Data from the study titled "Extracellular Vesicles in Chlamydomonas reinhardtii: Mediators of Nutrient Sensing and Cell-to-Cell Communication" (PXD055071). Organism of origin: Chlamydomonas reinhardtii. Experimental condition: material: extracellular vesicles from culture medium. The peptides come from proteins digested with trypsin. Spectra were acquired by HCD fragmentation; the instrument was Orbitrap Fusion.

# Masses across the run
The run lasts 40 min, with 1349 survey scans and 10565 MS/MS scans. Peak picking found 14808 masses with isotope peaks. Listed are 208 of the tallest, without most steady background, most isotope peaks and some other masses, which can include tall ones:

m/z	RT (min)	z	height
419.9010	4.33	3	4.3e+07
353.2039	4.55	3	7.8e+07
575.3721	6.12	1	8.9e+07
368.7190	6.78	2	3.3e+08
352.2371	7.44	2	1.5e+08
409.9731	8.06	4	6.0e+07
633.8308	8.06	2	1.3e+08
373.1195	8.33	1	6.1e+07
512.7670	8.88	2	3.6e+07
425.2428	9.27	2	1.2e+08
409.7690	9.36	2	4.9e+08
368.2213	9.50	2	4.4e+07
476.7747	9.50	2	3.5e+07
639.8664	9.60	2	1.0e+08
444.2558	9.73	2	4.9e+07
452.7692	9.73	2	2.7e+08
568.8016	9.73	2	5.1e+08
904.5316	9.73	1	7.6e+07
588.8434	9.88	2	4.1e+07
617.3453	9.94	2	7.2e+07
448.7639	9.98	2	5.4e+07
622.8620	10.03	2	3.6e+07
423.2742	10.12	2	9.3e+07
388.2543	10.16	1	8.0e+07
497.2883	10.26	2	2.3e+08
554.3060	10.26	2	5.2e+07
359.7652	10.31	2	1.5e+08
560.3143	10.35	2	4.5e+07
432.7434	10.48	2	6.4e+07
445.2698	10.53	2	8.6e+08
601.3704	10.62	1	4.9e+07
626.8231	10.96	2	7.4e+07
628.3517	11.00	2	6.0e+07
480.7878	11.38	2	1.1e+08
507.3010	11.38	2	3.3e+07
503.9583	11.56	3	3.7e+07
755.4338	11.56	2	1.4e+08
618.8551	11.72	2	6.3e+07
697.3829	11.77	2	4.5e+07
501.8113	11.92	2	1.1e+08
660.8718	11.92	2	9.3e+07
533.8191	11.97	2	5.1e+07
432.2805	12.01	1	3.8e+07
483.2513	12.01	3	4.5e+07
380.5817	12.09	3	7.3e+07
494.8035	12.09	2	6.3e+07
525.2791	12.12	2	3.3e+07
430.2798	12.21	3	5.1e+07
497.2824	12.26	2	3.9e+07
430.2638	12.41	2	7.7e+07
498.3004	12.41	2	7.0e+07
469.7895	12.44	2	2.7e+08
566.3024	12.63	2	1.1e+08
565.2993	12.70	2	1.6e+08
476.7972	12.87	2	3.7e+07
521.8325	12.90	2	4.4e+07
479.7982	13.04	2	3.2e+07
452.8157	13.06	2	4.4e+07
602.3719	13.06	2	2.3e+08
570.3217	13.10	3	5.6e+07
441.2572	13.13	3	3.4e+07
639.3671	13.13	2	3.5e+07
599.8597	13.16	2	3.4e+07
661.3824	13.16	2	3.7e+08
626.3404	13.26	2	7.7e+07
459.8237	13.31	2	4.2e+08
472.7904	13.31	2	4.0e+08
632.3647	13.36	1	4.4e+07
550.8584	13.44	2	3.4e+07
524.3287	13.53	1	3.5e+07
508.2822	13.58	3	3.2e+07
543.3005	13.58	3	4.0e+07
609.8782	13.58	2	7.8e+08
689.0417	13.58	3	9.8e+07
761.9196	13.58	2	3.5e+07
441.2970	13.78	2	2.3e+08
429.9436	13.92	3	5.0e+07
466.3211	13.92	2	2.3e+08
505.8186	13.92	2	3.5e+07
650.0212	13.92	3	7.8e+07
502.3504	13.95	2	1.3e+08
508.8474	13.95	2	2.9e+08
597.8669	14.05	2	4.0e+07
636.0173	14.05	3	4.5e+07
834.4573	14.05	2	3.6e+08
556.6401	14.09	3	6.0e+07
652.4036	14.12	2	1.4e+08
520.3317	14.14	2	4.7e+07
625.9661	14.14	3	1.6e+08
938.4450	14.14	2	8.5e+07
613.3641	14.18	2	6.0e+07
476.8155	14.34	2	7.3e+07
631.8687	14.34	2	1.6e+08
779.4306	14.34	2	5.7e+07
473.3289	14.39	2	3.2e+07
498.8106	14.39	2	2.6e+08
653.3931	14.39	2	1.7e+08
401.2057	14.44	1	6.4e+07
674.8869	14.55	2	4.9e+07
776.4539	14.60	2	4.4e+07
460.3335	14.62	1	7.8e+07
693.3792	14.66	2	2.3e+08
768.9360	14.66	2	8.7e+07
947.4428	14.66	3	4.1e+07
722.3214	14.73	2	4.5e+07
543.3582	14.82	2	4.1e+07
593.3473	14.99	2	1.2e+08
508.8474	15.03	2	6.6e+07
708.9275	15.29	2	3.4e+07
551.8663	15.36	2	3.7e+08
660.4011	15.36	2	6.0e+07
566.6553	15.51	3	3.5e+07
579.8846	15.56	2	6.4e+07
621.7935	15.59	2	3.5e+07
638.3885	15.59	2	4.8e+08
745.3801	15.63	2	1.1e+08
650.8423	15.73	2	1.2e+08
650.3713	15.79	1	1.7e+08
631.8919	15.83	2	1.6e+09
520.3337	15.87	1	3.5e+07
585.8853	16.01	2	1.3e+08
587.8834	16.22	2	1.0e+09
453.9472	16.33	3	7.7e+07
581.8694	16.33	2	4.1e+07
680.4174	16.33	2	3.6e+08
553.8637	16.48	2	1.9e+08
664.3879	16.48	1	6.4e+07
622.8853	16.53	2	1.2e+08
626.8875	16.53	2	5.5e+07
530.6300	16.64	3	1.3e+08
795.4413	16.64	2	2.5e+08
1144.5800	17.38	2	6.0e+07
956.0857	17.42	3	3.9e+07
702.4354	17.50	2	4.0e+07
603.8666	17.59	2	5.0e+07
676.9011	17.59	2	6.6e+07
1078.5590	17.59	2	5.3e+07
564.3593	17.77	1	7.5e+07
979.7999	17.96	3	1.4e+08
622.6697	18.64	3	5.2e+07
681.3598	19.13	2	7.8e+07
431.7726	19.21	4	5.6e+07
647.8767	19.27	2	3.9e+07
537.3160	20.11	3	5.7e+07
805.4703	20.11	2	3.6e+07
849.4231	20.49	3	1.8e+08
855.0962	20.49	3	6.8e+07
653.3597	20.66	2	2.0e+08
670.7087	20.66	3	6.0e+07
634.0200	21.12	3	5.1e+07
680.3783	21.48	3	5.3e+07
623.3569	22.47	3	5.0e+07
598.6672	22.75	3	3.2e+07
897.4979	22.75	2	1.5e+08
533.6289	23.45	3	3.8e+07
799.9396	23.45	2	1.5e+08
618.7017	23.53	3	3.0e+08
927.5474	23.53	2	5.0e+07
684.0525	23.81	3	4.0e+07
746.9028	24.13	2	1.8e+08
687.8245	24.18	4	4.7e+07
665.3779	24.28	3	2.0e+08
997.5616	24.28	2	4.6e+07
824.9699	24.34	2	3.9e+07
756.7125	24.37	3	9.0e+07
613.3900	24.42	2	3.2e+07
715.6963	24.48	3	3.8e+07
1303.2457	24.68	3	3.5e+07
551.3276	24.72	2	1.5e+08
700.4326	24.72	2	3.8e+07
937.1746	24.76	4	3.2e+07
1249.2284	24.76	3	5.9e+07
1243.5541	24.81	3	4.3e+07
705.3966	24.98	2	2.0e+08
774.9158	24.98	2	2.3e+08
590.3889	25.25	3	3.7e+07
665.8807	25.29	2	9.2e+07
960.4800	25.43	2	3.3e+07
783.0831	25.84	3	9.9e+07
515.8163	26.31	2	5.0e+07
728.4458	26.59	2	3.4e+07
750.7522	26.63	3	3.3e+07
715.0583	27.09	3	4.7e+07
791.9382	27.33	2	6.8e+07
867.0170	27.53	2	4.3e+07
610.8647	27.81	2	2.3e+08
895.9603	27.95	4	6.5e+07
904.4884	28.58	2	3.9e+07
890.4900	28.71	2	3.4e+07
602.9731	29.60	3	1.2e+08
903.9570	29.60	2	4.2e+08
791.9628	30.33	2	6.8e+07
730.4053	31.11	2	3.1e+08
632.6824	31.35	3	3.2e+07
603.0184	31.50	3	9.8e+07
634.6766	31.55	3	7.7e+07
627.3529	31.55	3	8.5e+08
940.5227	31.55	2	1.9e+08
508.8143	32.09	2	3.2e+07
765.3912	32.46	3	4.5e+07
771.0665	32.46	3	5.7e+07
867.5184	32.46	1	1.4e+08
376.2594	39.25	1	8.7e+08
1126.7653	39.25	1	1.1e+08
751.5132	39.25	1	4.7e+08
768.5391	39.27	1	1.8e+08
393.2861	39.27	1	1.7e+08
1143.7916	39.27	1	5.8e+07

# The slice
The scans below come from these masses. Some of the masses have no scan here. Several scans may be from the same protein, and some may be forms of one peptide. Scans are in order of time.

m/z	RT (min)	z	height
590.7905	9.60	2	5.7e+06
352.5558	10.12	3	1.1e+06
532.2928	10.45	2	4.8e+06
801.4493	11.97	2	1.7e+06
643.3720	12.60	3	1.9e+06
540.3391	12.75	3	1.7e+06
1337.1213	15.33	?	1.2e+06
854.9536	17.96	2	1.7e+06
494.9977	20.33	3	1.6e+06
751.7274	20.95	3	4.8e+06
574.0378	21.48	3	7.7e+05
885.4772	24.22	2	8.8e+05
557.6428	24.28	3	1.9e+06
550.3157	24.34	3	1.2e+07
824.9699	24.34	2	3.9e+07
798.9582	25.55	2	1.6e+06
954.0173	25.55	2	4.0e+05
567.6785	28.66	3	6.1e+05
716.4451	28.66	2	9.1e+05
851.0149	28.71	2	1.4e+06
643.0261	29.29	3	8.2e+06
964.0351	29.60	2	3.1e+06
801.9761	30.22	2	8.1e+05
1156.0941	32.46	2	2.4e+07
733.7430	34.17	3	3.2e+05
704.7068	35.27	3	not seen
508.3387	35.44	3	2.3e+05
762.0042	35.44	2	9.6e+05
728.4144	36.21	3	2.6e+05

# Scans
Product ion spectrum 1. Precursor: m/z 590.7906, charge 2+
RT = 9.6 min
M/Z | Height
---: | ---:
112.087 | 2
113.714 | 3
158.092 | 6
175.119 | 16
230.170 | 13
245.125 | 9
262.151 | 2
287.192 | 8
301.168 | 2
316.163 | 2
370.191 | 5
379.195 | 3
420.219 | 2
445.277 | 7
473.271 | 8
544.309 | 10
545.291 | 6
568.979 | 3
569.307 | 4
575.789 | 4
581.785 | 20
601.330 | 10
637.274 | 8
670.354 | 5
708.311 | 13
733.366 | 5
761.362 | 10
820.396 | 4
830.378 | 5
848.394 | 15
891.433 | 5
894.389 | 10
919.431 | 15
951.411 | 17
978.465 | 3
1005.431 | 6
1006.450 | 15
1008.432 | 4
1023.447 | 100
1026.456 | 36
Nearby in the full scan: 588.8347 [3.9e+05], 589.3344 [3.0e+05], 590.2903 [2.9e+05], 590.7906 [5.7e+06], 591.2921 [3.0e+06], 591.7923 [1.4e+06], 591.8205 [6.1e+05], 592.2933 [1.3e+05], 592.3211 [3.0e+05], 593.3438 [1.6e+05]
Best match: (tmt)-GWAGC(cam)SASR 0.99
Protein: Uncharacterized protein (CHLRE_12g546600v5, A8IYA1)
Matched peaks:
175.119,y1
262.151,y2
420.219,y4
637.274,y6
708.311,y7
894.389,y8
287.192,b1
473.271,b2
544.309,b3
601.330,b4
761.362,b5
848.394,b6
919.431,b7
158.092,y1-NH3
245.125,y2-NH3
316.163,y3-NH3
830.378,b6-H2O
445.277,a2
733.366,a5
820.396,a6
891.433,a7
581.785,precursor-H2O++
112.087,imm. R-NH3
230.170,cleaved tag

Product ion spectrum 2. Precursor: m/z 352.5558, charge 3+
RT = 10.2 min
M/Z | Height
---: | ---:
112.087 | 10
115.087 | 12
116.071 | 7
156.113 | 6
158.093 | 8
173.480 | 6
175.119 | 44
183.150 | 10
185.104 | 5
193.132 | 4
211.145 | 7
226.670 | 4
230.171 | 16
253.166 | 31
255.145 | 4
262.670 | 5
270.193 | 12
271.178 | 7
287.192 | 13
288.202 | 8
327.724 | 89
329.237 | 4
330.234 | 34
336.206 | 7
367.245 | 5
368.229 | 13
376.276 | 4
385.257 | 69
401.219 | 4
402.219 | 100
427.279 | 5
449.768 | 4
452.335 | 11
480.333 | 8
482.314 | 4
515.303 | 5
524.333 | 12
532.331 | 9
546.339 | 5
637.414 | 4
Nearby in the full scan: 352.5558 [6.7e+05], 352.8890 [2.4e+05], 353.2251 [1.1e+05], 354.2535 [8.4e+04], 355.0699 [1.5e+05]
Best match: (tmt)-GDLRPLR 0.95
Protein: Protein BCCIP homolog (CHLRE_03g200991v5, A0A2K3DZK3)
Matched peaks:
175.119,y1
288.202,y2
385.257,y3
193.132,y3++
327.724,y5++
287.192,b1
402.219,b2
515.303,b3
336.206,b4++
158.093,y1-NH3
270.193,y2-H2O
367.245,y3-H2O
368.229,y3-NH3
524.333,y4-NH3
262.670,y4-NH3++
637.414,y5-NH3
183.150,internal-PL-CO
211.145,internal-PL
480.333,internal-LRPL
112.087,imm. R-NH3
230.171,cleaved tag

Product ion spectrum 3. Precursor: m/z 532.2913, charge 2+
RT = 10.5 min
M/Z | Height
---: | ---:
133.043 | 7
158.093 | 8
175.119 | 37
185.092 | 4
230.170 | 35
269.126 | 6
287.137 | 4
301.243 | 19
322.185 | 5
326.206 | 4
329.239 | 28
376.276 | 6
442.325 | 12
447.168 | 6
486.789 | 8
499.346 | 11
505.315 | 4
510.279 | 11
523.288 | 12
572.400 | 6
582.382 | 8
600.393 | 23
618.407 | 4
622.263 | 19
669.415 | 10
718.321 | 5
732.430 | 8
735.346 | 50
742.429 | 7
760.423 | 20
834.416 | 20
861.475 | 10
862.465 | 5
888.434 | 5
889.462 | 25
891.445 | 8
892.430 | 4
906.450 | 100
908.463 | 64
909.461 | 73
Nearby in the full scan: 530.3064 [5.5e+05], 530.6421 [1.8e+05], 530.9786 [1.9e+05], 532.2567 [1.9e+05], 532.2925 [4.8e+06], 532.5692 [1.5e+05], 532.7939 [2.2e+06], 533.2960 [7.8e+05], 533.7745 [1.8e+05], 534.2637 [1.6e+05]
Best match: (tmt)-VLGTC(cam)ER 0.95
Protein: T-complex protein 1 subunit eta (CHLRE_01g026550v5, A0A2K3E6E9)
Matched peaks:
175.119,y1
622.263,y5
735.346,y6
329.239,b1
442.325,b2
499.346,b3
600.393,b4
760.423,b5
889.462,b6
158.093,y1-NH3
287.137,y2-NH3
447.168,y3-NH3
718.321,y6-NH3
582.382,b4-H2O
301.243,a1
572.400,a4
732.430,a5
861.475,a6
523.288,precursor-H2O++
133.043,imm. C(cam)
230.170,cleaved tag

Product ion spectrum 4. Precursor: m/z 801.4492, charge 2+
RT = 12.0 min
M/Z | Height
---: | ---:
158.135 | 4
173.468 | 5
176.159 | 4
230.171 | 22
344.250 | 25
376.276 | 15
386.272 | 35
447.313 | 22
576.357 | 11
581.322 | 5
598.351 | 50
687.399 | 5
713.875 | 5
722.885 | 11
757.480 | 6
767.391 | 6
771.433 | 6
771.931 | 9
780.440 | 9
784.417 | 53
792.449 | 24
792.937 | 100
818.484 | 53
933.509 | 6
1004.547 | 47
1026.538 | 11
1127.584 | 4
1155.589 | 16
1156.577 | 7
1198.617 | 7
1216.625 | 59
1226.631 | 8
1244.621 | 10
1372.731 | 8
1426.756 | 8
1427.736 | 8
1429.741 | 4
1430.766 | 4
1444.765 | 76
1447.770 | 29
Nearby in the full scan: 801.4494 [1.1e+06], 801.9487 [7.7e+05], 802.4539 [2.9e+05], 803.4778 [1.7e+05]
Best match: (tmt)-RPDADLEEAK(tmt) 0.99
Protein: Uncharacterized protein (CHLRE_12g546600v5, A8IYA1)
Matched peaks:
376.276,y1
447.313,y2
576.357,y3
818.484,y5
933.509,y6
1004.547,y7
1216.625,y9
386.272,b1
598.351,b3
784.417,b5
1026.538,b7
1155.589,b8
1226.631,b9
1198.617,y9-H2O
581.322,b3-NH3
767.391,b5-NH3
1127.584,a8
792.449,precursor-H2O++
792.937,precursor-NH3++
230.171,cleaved tag

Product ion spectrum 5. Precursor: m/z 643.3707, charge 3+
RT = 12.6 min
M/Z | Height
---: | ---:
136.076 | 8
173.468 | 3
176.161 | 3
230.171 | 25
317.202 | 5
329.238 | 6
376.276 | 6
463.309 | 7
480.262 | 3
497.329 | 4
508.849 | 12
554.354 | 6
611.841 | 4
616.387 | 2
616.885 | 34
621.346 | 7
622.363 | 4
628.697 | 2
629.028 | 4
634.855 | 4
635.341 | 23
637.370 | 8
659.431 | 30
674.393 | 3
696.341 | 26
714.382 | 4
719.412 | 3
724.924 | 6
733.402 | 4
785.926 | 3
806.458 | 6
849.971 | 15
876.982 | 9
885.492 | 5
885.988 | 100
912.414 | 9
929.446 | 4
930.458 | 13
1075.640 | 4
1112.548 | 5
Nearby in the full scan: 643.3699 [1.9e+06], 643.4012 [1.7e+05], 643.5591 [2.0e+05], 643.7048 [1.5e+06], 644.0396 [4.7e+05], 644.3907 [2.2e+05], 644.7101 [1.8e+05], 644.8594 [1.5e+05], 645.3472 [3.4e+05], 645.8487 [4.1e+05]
Best match: (tmt)-SYTDSEK(tmt)PVSK(tmt) 0.99
Protein: Dolichyl-diphosphooligosaccharide--protein glycosyltransferase subunit 1 (CHLRE_12g523300v5, A0A2K3D477)
Matched peaks:
376.276,y1
463.309,y2
659.431,y4
508.849,y5++
616.885,y7++
674.393,y8++
724.924,y9++
806.458,y10++
317.202,b1
480.262,b2
696.341,b4
912.414,b6
635.341,b7++
733.402,b9++
637.370,precursor-H2O+++
136.076,imm. Y
230.171,cleaved tag

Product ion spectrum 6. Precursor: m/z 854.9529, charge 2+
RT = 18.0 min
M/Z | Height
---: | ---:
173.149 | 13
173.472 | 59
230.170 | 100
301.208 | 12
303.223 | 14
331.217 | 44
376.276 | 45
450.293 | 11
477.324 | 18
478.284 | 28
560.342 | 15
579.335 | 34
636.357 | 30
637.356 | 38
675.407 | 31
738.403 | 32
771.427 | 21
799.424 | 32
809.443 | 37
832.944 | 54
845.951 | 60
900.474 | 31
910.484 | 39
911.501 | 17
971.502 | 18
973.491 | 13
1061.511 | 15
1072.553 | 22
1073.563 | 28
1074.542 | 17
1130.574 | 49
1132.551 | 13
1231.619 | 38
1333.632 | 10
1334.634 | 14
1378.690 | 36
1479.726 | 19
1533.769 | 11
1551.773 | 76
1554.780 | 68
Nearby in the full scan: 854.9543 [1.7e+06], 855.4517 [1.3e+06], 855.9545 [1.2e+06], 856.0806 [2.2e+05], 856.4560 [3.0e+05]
Best match: (tmt)-TFTGYTATC(cam)TK(tmt) 0.99
Protein: VWFA domain-containing protein (CHLRE_09g401900v5, A0A2K3DCR6)
Matched peaks:
376.276,y1
477.324,y2
637.356,y3
738.403,y4
809.443,y5
910.484,y6
1073.563,y7
1130.574,y8
1231.619,y9
1378.690,y10
331.217,b1
478.284,b2
579.335,b3
636.357,b4
799.424,b5
900.474,b6
971.502,b7
1072.553,b8
1333.632,b10
303.223,a1
450.293,a2
771.427,a5
845.951,precursor-H2O++
230.170,cleaved tag
1334.634,b10 M+1

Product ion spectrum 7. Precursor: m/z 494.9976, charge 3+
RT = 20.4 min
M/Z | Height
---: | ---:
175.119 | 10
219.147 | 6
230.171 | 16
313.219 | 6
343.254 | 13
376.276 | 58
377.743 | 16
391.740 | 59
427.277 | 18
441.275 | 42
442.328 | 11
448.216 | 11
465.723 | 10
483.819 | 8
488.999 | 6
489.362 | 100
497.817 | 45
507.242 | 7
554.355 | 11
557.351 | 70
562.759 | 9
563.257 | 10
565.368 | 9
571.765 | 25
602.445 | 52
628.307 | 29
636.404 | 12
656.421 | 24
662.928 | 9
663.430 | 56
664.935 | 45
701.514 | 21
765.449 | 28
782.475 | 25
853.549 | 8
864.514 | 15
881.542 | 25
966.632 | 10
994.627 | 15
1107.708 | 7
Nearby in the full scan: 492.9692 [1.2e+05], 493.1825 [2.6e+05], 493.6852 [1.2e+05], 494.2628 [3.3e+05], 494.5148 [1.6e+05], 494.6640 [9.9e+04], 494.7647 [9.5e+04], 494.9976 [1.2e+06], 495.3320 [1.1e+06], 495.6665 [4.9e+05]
Best match: (tmt)-RPVAEVIIK(tmt) 0.98
Protein: cGMP-dependent protein kinase (CHLRE_12g493250v5, A8JDQ7)
Matched peaks:
376.276,y1
489.362,y2
602.445,y3
701.514,y4
782.475,b5
391.740,b5++
881.542,b6
441.275,b6++
994.627,b7
497.817,b7++
1107.708,b8
554.355,b8++
565.368,b3-NH3
636.404,b4-NH3
765.449,b5-NH3
864.514,b6-NH3
853.549,a6
966.632,a7
488.999,precursor-H2O+++
230.171,cleaved tag

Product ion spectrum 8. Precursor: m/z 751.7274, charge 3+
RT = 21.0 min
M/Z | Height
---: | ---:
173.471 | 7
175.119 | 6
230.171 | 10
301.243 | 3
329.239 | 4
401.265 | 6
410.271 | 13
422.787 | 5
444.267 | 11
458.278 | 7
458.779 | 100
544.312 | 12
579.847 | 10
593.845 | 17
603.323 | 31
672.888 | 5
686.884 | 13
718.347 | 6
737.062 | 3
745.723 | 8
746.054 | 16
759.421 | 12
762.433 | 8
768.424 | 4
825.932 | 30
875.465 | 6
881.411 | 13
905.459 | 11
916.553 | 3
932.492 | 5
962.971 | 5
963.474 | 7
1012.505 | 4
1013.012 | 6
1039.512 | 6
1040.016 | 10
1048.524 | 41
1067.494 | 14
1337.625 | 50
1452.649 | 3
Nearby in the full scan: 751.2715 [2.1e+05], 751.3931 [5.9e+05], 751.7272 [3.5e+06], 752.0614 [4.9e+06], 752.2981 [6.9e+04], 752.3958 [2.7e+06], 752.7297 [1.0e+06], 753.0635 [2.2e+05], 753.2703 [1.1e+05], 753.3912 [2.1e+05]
Best match: (tmt)-VDK(tmt)N(deam)GNVWYDVNNTR 0.99
Protein: Uncharacterized protein (CHLRE_09g406600v5, A8J7S1)
Matched peaks:
175.119,y1
603.323,y5
718.347,y6
881.411,y7
1067.494,y8
1337.625,y11
1452.649,y12
905.459,y13++
962.971,y14++
329.239,b1
444.267,b2
401.265,b3++
916.553,b4
458.779,b4++
544.312,b6++
593.845,b7++
686.884,b8++
768.424,b9++
825.932,b10++
875.465,b11++
932.492,b12++
301.243,a1
745.723,precursor-H2O+++
746.054,precursor-NH3+++
230.171,cleaved tag
963.474,y14++ M+1

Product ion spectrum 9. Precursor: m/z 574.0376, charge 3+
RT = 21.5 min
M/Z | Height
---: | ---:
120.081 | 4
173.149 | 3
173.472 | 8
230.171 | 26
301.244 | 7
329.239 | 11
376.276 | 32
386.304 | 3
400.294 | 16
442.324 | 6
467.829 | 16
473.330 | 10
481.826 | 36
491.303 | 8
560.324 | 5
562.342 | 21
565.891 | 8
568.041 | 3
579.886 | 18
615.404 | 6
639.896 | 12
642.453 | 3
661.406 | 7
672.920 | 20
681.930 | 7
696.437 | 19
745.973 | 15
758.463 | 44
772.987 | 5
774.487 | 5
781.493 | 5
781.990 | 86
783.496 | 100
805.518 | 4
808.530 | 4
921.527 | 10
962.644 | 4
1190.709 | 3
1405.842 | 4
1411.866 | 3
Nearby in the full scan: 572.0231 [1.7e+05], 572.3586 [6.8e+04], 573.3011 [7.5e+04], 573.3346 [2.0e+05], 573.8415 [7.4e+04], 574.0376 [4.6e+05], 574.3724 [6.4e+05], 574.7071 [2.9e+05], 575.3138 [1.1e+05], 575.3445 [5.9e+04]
Best match: (tmt)-VIK(tmt)YPVADK(tmt) 0.99
Protein: cGMP-dependent protein kinase (CHLRE_12g493250v5, A8JDQ7)
Matched peaks:
376.276,y1
491.303,y2
562.342,y3
661.406,y4
758.463,y5
921.527,y6
639.896,y7++
696.437,y8++
329.239,b1
442.324,b2
400.294,b3++
962.644,b4
481.826,b4++
579.886,b6++
615.404,b7++
672.920,b8++
301.244,a1
230.171,cleaved tag

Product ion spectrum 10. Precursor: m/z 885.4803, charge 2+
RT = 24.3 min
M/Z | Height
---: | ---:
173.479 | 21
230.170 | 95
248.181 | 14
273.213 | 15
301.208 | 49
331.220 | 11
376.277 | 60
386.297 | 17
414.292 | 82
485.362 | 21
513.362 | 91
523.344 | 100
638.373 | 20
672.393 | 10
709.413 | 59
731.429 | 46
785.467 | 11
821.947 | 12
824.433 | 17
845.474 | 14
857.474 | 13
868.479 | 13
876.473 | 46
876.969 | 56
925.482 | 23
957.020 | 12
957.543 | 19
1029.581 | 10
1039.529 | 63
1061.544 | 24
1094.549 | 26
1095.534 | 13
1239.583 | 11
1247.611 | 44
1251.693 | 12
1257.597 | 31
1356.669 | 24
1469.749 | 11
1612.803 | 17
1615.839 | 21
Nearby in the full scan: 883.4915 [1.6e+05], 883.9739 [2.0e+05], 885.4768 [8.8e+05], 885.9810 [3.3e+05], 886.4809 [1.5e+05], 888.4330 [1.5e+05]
Best match: (tmt)-ALVW(diox)NTDADFK(tmt) 0.90
Protein: Flagellar associated protein (CHLRE_12g544450v5, A0A2K3D6N5)
Matched peaks:
376.277,y1
523.344,y2
638.373,y3
709.413,y4
824.433,y5
925.482,y6
1039.529,y7
1257.597,y8
1356.669,y9
1469.749,y10
301.208,b1
414.292,b2
513.362,b3
731.429,b4
845.474,b5
1061.544,b7
1247.611,b9
1239.583,y8-H2O
273.213,a1
386.297,a2
485.362,a3
876.473,precursor-H2O++
876.969,precursor-NH3++
230.170,cleaved tag

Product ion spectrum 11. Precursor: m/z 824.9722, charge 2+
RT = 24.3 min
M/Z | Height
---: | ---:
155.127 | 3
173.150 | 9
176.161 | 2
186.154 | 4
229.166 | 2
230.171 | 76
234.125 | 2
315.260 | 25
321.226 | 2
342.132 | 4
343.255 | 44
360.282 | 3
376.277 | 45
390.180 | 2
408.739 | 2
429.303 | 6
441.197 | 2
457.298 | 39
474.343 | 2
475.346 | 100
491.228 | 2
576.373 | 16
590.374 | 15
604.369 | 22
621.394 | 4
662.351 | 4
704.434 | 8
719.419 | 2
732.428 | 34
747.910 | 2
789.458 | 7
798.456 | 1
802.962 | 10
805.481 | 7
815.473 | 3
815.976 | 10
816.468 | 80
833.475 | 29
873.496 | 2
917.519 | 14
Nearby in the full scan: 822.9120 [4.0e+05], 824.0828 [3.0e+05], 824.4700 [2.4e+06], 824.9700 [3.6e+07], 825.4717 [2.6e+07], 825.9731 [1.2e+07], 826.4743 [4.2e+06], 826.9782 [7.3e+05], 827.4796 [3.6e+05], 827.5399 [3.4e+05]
Best match: (tmt)-LNFQTPEDVK(tmt) 0.99
Protein: Flagellar associated protein (CHLRE_12g544450v5, A0A2K3D6N5)
Matched peaks:
376.277,y1
475.346,y2
590.374,y3
719.419,y4
816.468,y5
408.739,y5++
917.519,y6
343.255,b1
457.298,b2
604.369,b3
732.428,b4
833.475,b5
798.456,y5-H2O
815.473,b5-H2O
315.260,a1
429.303,a2
576.373,a3
704.434,a4
805.481,a5
815.976,precursor-H2O++
342.132,internal-PED
390.180,internal-NFQ
441.197,internal-PEDV
491.228,internal-NFQT
230.171,cleaved tag

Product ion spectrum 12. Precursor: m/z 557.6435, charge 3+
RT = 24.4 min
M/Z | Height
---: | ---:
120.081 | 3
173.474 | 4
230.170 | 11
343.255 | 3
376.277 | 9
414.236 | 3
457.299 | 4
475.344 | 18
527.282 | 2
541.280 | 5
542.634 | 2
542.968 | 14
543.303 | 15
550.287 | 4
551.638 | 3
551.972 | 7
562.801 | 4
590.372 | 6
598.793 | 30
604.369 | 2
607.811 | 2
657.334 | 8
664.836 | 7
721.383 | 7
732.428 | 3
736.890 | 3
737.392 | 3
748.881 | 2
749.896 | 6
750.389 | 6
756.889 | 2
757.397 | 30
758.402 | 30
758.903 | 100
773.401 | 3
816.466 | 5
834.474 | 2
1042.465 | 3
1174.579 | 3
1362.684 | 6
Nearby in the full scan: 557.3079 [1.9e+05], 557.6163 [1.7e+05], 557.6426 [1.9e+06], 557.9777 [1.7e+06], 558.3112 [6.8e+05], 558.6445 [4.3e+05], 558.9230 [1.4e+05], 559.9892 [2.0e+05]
Relative to scan 11, this peptide measures about 21.98 Da heavier. Shared peaks include scan 11's b1, b2, b3, b4, y1, y2 and y3.
Best match: (tmt)-LNFQTPEDVK(tmt) with a sodium ion in place of a proton (+21.982 Da); the site is not settled 0.90
Protein: Flagellar associated protein (CHLRE_12g544450v5, A0A2K3D6N5)
Matched peaks:
376.277,y1
475.344,y2
590.372,y3
607.811,y8++
664.836,y9++
343.255,b1
457.299,b2
604.369,b3
732.428,b4
551.638,precursor-H2O+++
551.972,precursor-NH3+++
120.081,imm. F
230.170,cleaved tag

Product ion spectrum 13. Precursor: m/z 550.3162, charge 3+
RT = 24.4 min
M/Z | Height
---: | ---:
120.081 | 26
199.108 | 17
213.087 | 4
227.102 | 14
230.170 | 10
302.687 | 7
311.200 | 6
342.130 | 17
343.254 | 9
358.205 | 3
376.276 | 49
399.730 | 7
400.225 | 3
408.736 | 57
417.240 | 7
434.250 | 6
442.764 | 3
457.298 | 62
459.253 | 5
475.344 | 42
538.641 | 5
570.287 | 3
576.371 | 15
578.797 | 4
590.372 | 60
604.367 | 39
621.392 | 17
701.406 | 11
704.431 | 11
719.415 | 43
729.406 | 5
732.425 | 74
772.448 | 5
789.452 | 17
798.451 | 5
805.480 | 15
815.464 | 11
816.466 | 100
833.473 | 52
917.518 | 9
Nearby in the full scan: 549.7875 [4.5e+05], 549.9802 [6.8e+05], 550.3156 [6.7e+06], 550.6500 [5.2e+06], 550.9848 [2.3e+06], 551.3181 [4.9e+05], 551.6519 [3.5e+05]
Same neutral mass as scan 11, in a different charge state and at about the same time. The peaks in common include that scan's b5, y1, y2, y3, y4, y5, y5++ and y6.
Best match: (tmt)-LNFQTPEDVK(tmt) 0.99
Protein: Flagellar associated protein (CHLRE_12g544450v5, A0A2K3D6N5)
Matched peaks:
376.276,y1
475.344,y2
590.372,y3
719.415,y4
816.466,y5
408.736,y5++
917.518,y6
343.254,b1
457.298,b2
604.367,b3
732.425,b4
833.473,b5
701.406,y4-H2O
798.451,y5-H2O
399.730,y5-H2O++
400.225,y5-NH3++
815.464,b5-H2O
576.371,a3
704.431,a4
805.480,a5
199.108,internal-TP
227.102,internal-PE
342.130,internal-PED
120.081,imm. F
230.170,cleaved tag

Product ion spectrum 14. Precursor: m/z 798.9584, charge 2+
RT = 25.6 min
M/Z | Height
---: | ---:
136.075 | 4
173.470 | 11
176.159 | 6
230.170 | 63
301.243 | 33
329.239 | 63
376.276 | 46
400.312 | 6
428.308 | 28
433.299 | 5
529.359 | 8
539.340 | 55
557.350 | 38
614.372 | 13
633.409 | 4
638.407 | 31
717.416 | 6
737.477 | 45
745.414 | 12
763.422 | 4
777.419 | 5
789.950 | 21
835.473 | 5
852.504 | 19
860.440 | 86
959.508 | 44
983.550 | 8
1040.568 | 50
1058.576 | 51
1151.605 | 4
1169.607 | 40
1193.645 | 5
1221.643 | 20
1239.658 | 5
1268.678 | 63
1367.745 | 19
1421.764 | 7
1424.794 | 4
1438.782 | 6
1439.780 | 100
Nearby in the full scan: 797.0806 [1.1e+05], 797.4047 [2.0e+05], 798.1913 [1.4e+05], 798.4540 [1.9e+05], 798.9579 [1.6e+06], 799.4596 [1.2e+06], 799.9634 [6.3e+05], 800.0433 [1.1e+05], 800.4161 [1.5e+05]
Best match: (tmt)-VVEGMDVVYK(tmt) 0.99
Protein: Peptidyl-prolyl cis-trans isomerase (CHLRE_06g284900v5, A8J282)
Matched peaks:
376.276,y1
539.340,y2
638.407,y3
737.477,y4
852.504,y5
983.550,y6
1040.568,y7
1169.607,y8
1268.678,y9
329.239,b1
428.308,b2
557.350,b3
614.372,b4
745.414,b5
860.440,b6
959.508,b7
1058.576,b8
1221.643,b9
835.473,y5-NH3
1151.605,y8-H2O
301.243,a1
400.312,a2
529.359,a3
717.416,a5
1193.645,a9
789.950,precursor-H2O++
136.075,imm. Y
230.170,cleaved tag

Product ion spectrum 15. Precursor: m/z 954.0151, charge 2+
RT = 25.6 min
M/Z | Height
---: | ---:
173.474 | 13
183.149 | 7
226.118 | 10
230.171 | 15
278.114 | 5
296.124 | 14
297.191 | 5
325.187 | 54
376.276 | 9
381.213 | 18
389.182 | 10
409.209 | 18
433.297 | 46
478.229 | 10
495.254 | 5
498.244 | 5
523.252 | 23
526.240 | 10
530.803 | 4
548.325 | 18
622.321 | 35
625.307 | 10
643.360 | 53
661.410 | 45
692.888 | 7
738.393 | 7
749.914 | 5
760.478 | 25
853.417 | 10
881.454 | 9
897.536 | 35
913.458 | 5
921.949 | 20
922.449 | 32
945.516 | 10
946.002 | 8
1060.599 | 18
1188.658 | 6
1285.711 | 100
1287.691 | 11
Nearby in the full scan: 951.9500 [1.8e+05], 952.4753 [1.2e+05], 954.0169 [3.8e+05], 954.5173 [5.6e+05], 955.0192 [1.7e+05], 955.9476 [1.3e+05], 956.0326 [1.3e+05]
Best match: no confident match

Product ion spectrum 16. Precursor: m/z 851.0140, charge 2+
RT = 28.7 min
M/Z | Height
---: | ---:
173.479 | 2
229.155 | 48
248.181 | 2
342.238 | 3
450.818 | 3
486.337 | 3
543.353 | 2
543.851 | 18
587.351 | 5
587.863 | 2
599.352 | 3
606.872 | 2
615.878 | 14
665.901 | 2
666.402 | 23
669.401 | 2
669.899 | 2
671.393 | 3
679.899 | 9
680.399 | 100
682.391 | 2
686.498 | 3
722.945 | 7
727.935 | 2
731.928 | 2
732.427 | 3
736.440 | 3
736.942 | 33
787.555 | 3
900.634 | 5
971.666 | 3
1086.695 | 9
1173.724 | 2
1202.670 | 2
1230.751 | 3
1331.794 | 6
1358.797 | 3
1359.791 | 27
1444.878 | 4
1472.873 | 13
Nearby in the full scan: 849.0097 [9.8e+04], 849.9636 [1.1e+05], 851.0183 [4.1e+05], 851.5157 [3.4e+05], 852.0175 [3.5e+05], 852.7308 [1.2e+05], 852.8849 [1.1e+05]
Best match: (tmt)-K(tmt)VTIADSGELPL 0.99
Protein: Peptidyl-prolyl cis-trans isomerase (CHLRE_06g284900v5, A8J282)
Matched peaks:
229.155,y2
342.238,y3
686.498,b2
900.634,b4
971.666,b5
1086.695,b6
543.851,b6++
1173.724,b7
1230.751,b8
615.878,b8++
1359.791,b9
680.399,b9++
1472.873,b10
736.942,b10++
606.872,b8-H2O++
671.393,b9-H2O++
727.935,b10-H2O++
1331.794,a9
1444.878,a10

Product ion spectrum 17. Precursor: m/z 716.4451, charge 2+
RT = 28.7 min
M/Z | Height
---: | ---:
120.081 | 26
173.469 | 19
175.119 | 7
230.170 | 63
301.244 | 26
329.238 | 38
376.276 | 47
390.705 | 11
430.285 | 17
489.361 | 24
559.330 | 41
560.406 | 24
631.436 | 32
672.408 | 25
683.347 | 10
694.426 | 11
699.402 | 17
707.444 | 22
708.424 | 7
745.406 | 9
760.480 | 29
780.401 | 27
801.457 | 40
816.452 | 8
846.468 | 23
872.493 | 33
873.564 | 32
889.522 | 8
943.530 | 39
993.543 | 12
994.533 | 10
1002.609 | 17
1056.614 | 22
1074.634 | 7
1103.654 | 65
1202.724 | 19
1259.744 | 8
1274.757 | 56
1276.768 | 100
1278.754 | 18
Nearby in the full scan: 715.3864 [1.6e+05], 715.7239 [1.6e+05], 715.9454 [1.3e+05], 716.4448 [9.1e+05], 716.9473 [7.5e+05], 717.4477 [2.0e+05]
Best match: (tmt)-VTELEAALK(tmt) 0.99
Protein: Uncharacterized protein (CHLRE_05g239500v5, A0A2K3DT34)
Matched peaks:
376.276,y1
489.361,y2
631.436,y4
760.480,y5
873.564,y6
1002.609,y7
1103.654,y8
329.238,b1
430.285,b2
559.330,b3
672.408,b4
801.457,b5
872.493,b6
943.530,b7
1056.614,b8
301.244,a1
707.444,precursor-H2O++
230.170,cleaved tag

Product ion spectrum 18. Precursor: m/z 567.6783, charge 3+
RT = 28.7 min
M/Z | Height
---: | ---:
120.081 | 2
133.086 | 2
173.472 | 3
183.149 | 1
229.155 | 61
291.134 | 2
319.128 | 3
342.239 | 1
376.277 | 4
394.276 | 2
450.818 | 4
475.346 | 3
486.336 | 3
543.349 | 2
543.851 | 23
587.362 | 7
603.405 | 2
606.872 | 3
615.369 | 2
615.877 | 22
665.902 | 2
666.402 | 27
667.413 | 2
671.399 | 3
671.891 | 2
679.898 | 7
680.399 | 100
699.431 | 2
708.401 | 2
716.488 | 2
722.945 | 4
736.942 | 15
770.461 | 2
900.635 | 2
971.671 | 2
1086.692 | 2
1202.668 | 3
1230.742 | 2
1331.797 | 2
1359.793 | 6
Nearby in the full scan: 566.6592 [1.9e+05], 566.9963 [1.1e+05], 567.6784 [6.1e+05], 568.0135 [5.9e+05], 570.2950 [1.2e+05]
Same neutral mass as scan 16, in a different charge state and at about the same time. Recurring here: scan 16's b6++, b8, b8++, b9, b9++, b10++, y2 and y3.
Best match: (tmt)-K(tmt)VTIADSGELPL 0.99
Protein: Peptidyl-prolyl cis-trans isomerase (CHLRE_06g284900v5, A8J282)
Matched peaks:
229.155,y2
342.239,y3
394.276,b3++
900.635,b4
450.818,b4++
971.671,b5
486.336,b5++
1086.692,b6
543.851,b6++
587.362,b7++
1230.742,b8
615.877,b8++
1359.793,b9
680.399,b9++
736.942,b10++
606.872,b8-H2O++
671.399,b9-H2O++
671.891,b9-NH3++
1331.797,a9

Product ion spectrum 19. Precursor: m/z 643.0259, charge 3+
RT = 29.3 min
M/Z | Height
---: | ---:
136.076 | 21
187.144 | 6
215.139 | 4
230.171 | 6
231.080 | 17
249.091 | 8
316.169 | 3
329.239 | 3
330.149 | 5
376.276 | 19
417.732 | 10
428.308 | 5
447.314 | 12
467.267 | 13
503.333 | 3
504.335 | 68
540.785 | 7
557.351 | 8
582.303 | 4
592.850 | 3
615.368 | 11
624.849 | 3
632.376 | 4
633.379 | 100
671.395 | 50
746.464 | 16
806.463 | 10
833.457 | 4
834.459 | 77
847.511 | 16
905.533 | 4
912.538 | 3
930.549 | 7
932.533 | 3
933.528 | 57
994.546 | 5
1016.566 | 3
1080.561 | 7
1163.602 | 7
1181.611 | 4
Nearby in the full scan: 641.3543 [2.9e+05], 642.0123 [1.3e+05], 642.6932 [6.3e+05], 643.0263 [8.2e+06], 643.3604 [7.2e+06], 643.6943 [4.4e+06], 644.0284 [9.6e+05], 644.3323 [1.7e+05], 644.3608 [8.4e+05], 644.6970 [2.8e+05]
Best match: (tmt)-VVENYVM(ox)TIEGAK(tmt) 0.99
Protein: Flagellar associated protein (CHLRE_12g544450v5, A0A2K3D6N5)
Matched peaks:
376.276,y1
447.314,y2
504.335,y3
633.379,y4
746.464,y5
847.511,y6
994.546,y7
329.239,b1
428.308,b2
557.351,b3
671.395,b4
834.459,b5
933.528,b6
1080.561,b7
1181.611,b8
615.368,y4-H2O
930.549,y7-CH4SO
1016.566,b7-CH4SO
1163.602,b8-H2O
806.463,a5
905.533,a6
187.144,internal-TI-CO
215.139,internal-TI
231.080,internal-M(ox)T-H2O
249.091,internal-M(ox)T
136.076,imm. Y
230.171,cleaved tag

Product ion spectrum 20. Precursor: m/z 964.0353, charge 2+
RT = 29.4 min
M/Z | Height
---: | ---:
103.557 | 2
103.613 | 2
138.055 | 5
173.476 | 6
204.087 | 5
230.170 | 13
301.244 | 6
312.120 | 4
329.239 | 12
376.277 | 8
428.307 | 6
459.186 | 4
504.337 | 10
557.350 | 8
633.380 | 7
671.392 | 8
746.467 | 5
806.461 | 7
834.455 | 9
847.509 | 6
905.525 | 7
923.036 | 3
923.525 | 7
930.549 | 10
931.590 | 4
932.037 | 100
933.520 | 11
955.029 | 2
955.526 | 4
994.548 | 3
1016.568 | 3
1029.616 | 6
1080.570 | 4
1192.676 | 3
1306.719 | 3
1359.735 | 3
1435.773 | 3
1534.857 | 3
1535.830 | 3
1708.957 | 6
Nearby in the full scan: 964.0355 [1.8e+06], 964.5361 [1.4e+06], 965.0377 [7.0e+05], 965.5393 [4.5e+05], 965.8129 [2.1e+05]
Same neutral mass as scan 19, in a different charge state and at about the same time. Recurring here: scan 19's b6, b7, y1, y3, y4, y5, y6 and y7.
Best match: (tmt)-VVENYVM(ox)TIEGAK(tmt) 0.99
Protein: Flagellar associated protein (CHLRE_12g544450v5, A0A2K3D6N5)
Matched peaks:
376.277,y1
504.337,y3
633.380,y4
746.467,y5
847.509,y6
994.548,y7
329.239,b1
428.307,b2
557.350,b3
671.392,b4
834.455,b5
933.520,b6
1080.570,b7
930.549,y7-CH4SO
1029.616,y8-CH4SO
1192.676,y9-CH4SO
1306.719,y10-CH4SO
1435.773,y11-CH4SO
1016.568,b7-CH4SO
1359.735,b10-CH4SO
301.244,a1
806.461,a5
905.525,a6
932.037,precursor-CH4SO++
955.029,precursor-H2O++
955.526,precursor-NH3++
230.170,cleaved tag

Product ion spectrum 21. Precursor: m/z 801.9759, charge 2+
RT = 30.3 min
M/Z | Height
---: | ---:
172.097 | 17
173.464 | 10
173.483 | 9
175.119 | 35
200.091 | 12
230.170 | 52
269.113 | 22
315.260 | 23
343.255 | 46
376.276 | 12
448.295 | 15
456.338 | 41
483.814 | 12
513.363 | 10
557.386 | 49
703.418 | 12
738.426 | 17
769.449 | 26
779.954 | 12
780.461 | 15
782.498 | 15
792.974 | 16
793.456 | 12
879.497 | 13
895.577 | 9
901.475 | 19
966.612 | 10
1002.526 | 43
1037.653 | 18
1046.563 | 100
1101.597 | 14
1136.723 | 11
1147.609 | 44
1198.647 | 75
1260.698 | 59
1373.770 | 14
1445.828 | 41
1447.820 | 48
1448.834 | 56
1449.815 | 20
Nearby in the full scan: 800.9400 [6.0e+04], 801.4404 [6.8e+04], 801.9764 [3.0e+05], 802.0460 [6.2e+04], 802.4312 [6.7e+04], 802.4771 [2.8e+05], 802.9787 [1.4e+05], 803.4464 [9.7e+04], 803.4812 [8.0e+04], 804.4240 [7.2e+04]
Best match: (tmt)-LLTPQLAAVYER 0.99
Protein: monodehydroascorbate reductase (NADH) (CHLRE_17g712100v5, A0A2K3CPN0)
Matched peaks:
175.119,y1
1046.563,y9
1147.609,y10
1260.698,y11
343.255,b1
456.338,b2
557.386,b3
782.498,b5
895.577,b6
966.612,b7
1037.653,b8
1136.723,b9
315.260,a1
792.974,precursor-H2O++
793.456,precursor-NH3++
230.170,cleaved tag

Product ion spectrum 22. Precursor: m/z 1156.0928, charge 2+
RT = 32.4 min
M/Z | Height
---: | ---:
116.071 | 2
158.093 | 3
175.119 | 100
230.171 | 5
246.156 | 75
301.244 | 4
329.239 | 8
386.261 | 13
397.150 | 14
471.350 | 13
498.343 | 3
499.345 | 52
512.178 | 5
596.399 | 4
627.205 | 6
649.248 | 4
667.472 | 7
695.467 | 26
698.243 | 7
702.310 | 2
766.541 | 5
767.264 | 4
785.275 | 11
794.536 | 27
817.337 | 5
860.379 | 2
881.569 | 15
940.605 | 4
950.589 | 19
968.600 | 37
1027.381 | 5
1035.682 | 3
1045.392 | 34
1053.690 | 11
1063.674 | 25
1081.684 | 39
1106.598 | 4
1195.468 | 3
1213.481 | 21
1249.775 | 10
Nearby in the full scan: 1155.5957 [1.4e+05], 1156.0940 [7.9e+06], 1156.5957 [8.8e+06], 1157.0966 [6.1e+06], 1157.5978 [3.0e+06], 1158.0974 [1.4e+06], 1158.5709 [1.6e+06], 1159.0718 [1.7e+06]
Best match: unknown

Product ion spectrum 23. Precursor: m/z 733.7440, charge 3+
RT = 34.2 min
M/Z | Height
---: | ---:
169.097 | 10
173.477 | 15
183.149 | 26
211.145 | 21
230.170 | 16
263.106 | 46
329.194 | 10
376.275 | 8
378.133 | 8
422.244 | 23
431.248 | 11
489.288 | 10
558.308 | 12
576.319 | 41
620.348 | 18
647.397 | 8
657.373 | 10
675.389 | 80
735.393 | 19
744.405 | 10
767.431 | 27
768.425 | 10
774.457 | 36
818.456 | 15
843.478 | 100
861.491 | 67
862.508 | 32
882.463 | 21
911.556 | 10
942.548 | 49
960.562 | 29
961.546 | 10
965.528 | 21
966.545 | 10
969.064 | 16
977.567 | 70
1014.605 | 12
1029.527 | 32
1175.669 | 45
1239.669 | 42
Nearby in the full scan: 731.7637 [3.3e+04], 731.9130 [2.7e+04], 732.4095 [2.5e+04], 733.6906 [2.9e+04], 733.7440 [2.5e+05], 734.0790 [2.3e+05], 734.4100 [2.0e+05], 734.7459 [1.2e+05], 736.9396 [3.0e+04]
Best match: (tmt)-ATSSVVSVPIFFK(tmt)DPM(ox) 0.90; else (tmt)-ATSSVVSVPIFFK(tmt)DP(ox)M 0.05
Same sequence; the site is what is uncertain.
Protein: Flagellar associated protein (CHLRE_12g544450v5, A0A2K3D6N5)
Matched peaks for the first candidate:
263.106,y2
378.133,y3
735.393,y4
882.463,y5
1029.527,y6
1239.669,y8
489.288,b3
576.319,b4
675.389,b5
774.457,b6
861.491,b7
960.562,b8
911.556,b13++
969.064,b14++
965.528,y6-CH4SO
1175.669,y8-CH4SO
558.308,b4-H2O
657.373,b5-H2O
843.478,b7-H2O
942.548,b8-H2O
647.397,a5
183.149,internal-PI-CO
211.145,internal-PI
767.431,internal-FFK(tmt)D
977.567,internal-PIFFK(tmt)D
230.170,cleaved tag

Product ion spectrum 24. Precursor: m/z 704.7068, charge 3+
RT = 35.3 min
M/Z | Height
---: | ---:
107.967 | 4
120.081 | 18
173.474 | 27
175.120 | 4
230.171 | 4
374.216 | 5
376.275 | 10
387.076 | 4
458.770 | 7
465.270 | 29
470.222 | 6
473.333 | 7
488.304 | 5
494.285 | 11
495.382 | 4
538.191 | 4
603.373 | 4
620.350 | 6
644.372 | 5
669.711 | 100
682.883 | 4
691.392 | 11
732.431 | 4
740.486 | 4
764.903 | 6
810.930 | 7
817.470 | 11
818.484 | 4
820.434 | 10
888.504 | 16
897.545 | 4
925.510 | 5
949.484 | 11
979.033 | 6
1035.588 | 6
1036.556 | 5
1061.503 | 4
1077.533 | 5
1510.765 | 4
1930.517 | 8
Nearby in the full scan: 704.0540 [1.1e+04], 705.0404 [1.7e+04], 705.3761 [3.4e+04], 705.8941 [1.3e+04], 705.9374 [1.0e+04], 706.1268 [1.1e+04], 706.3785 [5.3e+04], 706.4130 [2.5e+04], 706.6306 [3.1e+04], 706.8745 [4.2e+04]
Best match: (tmt)-M(ox)LLVDAFQEEAFVAGAR 0.99
Protein: cGMP-dependent protein kinase (CHLRE_12g493250v5, A8JDQ7)
Matched peaks:
175.120,y1
374.216,y4
620.350,y6
691.392,y7
820.434,y8
949.484,y9
1077.533,y10
603.373,b3
817.470,b5
888.504,b6
1035.588,b7
120.081,imm. F
230.171,cleaved tag

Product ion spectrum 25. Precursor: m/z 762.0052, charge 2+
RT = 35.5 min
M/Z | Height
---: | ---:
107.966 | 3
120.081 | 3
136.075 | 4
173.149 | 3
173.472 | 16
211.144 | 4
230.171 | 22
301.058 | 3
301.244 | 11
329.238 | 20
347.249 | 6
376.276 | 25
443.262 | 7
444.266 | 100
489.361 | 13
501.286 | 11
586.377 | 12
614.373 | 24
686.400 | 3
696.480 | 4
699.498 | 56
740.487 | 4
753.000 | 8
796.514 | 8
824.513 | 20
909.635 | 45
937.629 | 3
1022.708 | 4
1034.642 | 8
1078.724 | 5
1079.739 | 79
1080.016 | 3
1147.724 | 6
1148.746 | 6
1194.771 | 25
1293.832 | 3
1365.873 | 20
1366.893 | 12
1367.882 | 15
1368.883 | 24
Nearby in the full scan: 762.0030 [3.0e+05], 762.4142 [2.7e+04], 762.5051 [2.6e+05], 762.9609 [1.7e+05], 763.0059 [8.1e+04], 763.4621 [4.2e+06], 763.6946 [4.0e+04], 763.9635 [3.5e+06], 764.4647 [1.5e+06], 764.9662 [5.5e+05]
Best match: (tmt)-VN(deam)GLPLPLLK(tmt) 0.99
Protein: Protein kinase domain-containing protein (CHLRE_11g481000v5, A0A2K3D8P8)
Matched peaks:
376.276,y1
489.361,y2
699.498,y4
909.635,y6
1022.708,y7
1079.739,y8
1194.771,y9
329.238,b1
444.266,b2
501.286,b3
614.373,b4
824.513,b6
1034.642,b8
1147.724,b9
301.244,a1
586.377,a4
796.514,a6
753.000,precursor-H2O++
211.144,internal-LP
230.171,cleaved tag

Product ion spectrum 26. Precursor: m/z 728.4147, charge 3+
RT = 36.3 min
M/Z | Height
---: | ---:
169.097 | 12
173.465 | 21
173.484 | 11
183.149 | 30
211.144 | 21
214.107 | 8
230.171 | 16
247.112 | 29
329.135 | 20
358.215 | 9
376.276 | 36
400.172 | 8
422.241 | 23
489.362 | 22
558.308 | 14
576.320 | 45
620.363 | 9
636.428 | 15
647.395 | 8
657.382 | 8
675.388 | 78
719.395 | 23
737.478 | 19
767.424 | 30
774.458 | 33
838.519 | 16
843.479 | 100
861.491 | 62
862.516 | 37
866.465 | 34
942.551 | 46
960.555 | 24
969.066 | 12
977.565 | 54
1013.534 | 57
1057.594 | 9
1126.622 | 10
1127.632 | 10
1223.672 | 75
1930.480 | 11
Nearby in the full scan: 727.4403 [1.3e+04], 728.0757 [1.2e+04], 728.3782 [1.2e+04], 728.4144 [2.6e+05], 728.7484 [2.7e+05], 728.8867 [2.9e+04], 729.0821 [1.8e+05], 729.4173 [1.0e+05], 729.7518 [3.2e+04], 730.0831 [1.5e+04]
Relative to scan 23, this peptide measures about 15.99 Da lighter. The peaks in common include scan 23's b4, b5, b6, b7, b8 and b14++. Moved by the same mass: that scan's y2 to 247.112, y4 to 719.395, y5 to 866.465, y6 to 1013.534, y8 to 1223.672.
Best match: (tmt)-ATSSVVSVPIFFK(tmt)DPM 0.99
Protein: Flagellar associated protein (CHLRE_12g544450v5, A0A2K3D6N5)
Matched peaks:
247.112,y2
719.395,y4
866.465,y5
1013.534,y6
1126.622,y7
1223.672,y8
576.320,b4
675.388,b5
774.458,b6
861.491,b7
960.555,b8
969.066,b14++
558.308,b4-H2O
657.382,b5-H2O
843.479,b7-H2O
942.551,b8-H2O
647.395,a5
183.149,internal-PI-CO
211.144,internal-PI
358.215,internal-PIF
620.363,internal-FK(tmt)D
977.565,internal-PIFFK(tmt)D
230.171,cleaved tag
1127.632,y7 M+1

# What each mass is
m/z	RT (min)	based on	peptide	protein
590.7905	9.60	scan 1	(tmt)-GWAGC(cam)SASR	Uncharacterized protein (A8IYA1)
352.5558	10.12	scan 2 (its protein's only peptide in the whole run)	(tmt)-GDLRPLR	Protein BCCIP homolog (A0A2K3DZK3) (rests on one peptide)
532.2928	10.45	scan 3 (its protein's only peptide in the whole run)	(tmt)-VLGTC(cam)ER	T-complex protein 1 subunit eta (A0A2K3E6E9) (rests on one peptide)
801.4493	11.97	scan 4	(tmt)-RPDADLEEAK(tmt)	Uncharacterized protein (A8IYA1)
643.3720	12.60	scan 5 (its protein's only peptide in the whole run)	(tmt)-SYTDSEK(tmt)PVSK(tmt)	Dolichyl-diphosphooligosaccharide--protein glycosyltransferase subunit 1 (A0A2K3D477) (rests on one peptide)
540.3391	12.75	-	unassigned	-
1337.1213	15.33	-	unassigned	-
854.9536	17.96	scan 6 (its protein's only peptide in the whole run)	(tmt)-TFTGYTATC(cam)TK(tmt)	VWFA domain-containing protein (A0A2K3DCR6) (rests on one peptide)
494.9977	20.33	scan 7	(tmt)-RPVAEVIIK(tmt)	cGMP-dependent protein kinase (A8JDQ7)
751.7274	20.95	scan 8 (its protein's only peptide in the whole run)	(tmt)-VDK(tmt)N(deam)GNVWYDVNNTR	Uncharacterized protein (A8J7S1) (rests on one peptide)
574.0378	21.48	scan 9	(tmt)-VIK(tmt)YPVADK(tmt)	cGMP-dependent protein kinase (A8JDQ7)
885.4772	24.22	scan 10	(tmt)-ALVW(diox)NTDADFK(tmt)	Flagellar associated protein (A0A2K3D6N5)
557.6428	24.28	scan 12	(tmt)-LNFQTPEDVK(tmt) with a sodium ion in place of a proton (+21.982 Da) (unlocalised)	Flagellar associated protein (A0A2K3D6N5)
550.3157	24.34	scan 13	(tmt)-LNFQTPEDVK(tmt)	Flagellar associated protein (A0A2K3D6N5)
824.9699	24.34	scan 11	(tmt)-LNFQTPEDVK(tmt)	Flagellar associated protein (A0A2K3D6N5)
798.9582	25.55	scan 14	(tmt)-VVEGMDVVYK(tmt)	Peptidyl-prolyl cis-trans isomerase (A8J282)
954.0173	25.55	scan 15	unassigned	-
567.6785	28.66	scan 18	(tmt)-K(tmt)VTIADSGELPL	Peptidyl-prolyl cis-trans isomerase (A8J282)
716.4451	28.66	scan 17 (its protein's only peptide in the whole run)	(tmt)-VTELEAALK(tmt)	Uncharacterized protein (A0A2K3DT34) (rests on one peptide)
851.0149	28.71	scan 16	(tmt)-K(tmt)VTIADSGELPL	Peptidyl-prolyl cis-trans isomerase (A8J282)
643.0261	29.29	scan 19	(tmt)-VVENYVM(ox)TIEGAK(tmt)	Flagellar associated protein (A0A2K3D6N5)
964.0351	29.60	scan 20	(tmt)-VVENYVM(ox)TIEGAK(tmt)	Flagellar associated protein (A0A2K3D6N5)
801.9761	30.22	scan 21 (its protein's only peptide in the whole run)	(tmt)-LLTPQLAAVYER	monodehydroascorbate reductase (NADH) (A0A2K3CPN0) (rests on one peptide)
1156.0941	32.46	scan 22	unassigned	-
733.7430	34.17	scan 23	(tmt)-ATSSVVSVPIFFK(tmt)DPM(ox) (site uncertain)	Flagellar associated protein (A0A2K3D6N5)
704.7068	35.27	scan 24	(tmt)-M(ox)LLVDAFQEEAFVAGAR	cGMP-dependent protein kinase (A8JDQ7)
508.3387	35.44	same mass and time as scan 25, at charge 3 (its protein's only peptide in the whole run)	(tmt)-VN(deam)GLPLPLLK(tmt)	Protein kinase domain-containing protein (A0A2K3D8P8) (rests on one peptide)
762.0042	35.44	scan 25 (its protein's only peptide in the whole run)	(tmt)-VN(deam)GLPLPLLK(tmt)	Protein kinase domain-containing protein (A0A2K3D8P8) (rests on one peptide)
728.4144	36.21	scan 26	(tmt)-ATSSVVSVPIFFK(tmt)DPM	Flagellar associated protein (A0A2K3D6N5)

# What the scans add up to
- Scans 1 and 4: 2 peptides of Uncharacterized protein (CHLRE_12g546600v5, A8IYA1). These scans cover residues 274-283 and 353-361 of its 363 residues.
- Scans 7, 9 and 24: 3 peptides of cGMP-dependent protein kinase (CHLRE_12g493250v5, A8JDQ7). These scans cover residues 206-222, 327-335 and 468-476 of its 720 residues.
- Scans 10, 11, 12, 13, 19, 20, 23 and 26: 4 peptides of Flagellar associated protein (CHLRE_12g544450v5, A0A2K3D6N5). These scans cover residues 320-342, 587-597 and 632-647 of its 784 residues.
- Scans 14, 16 and 18: 2 peptides of Peptidyl-prolyl cis-trans isomerase (CHLRE_06g284900v5, A8J282). These scans cover residues 188-197 and 211-222 of its 222 residues.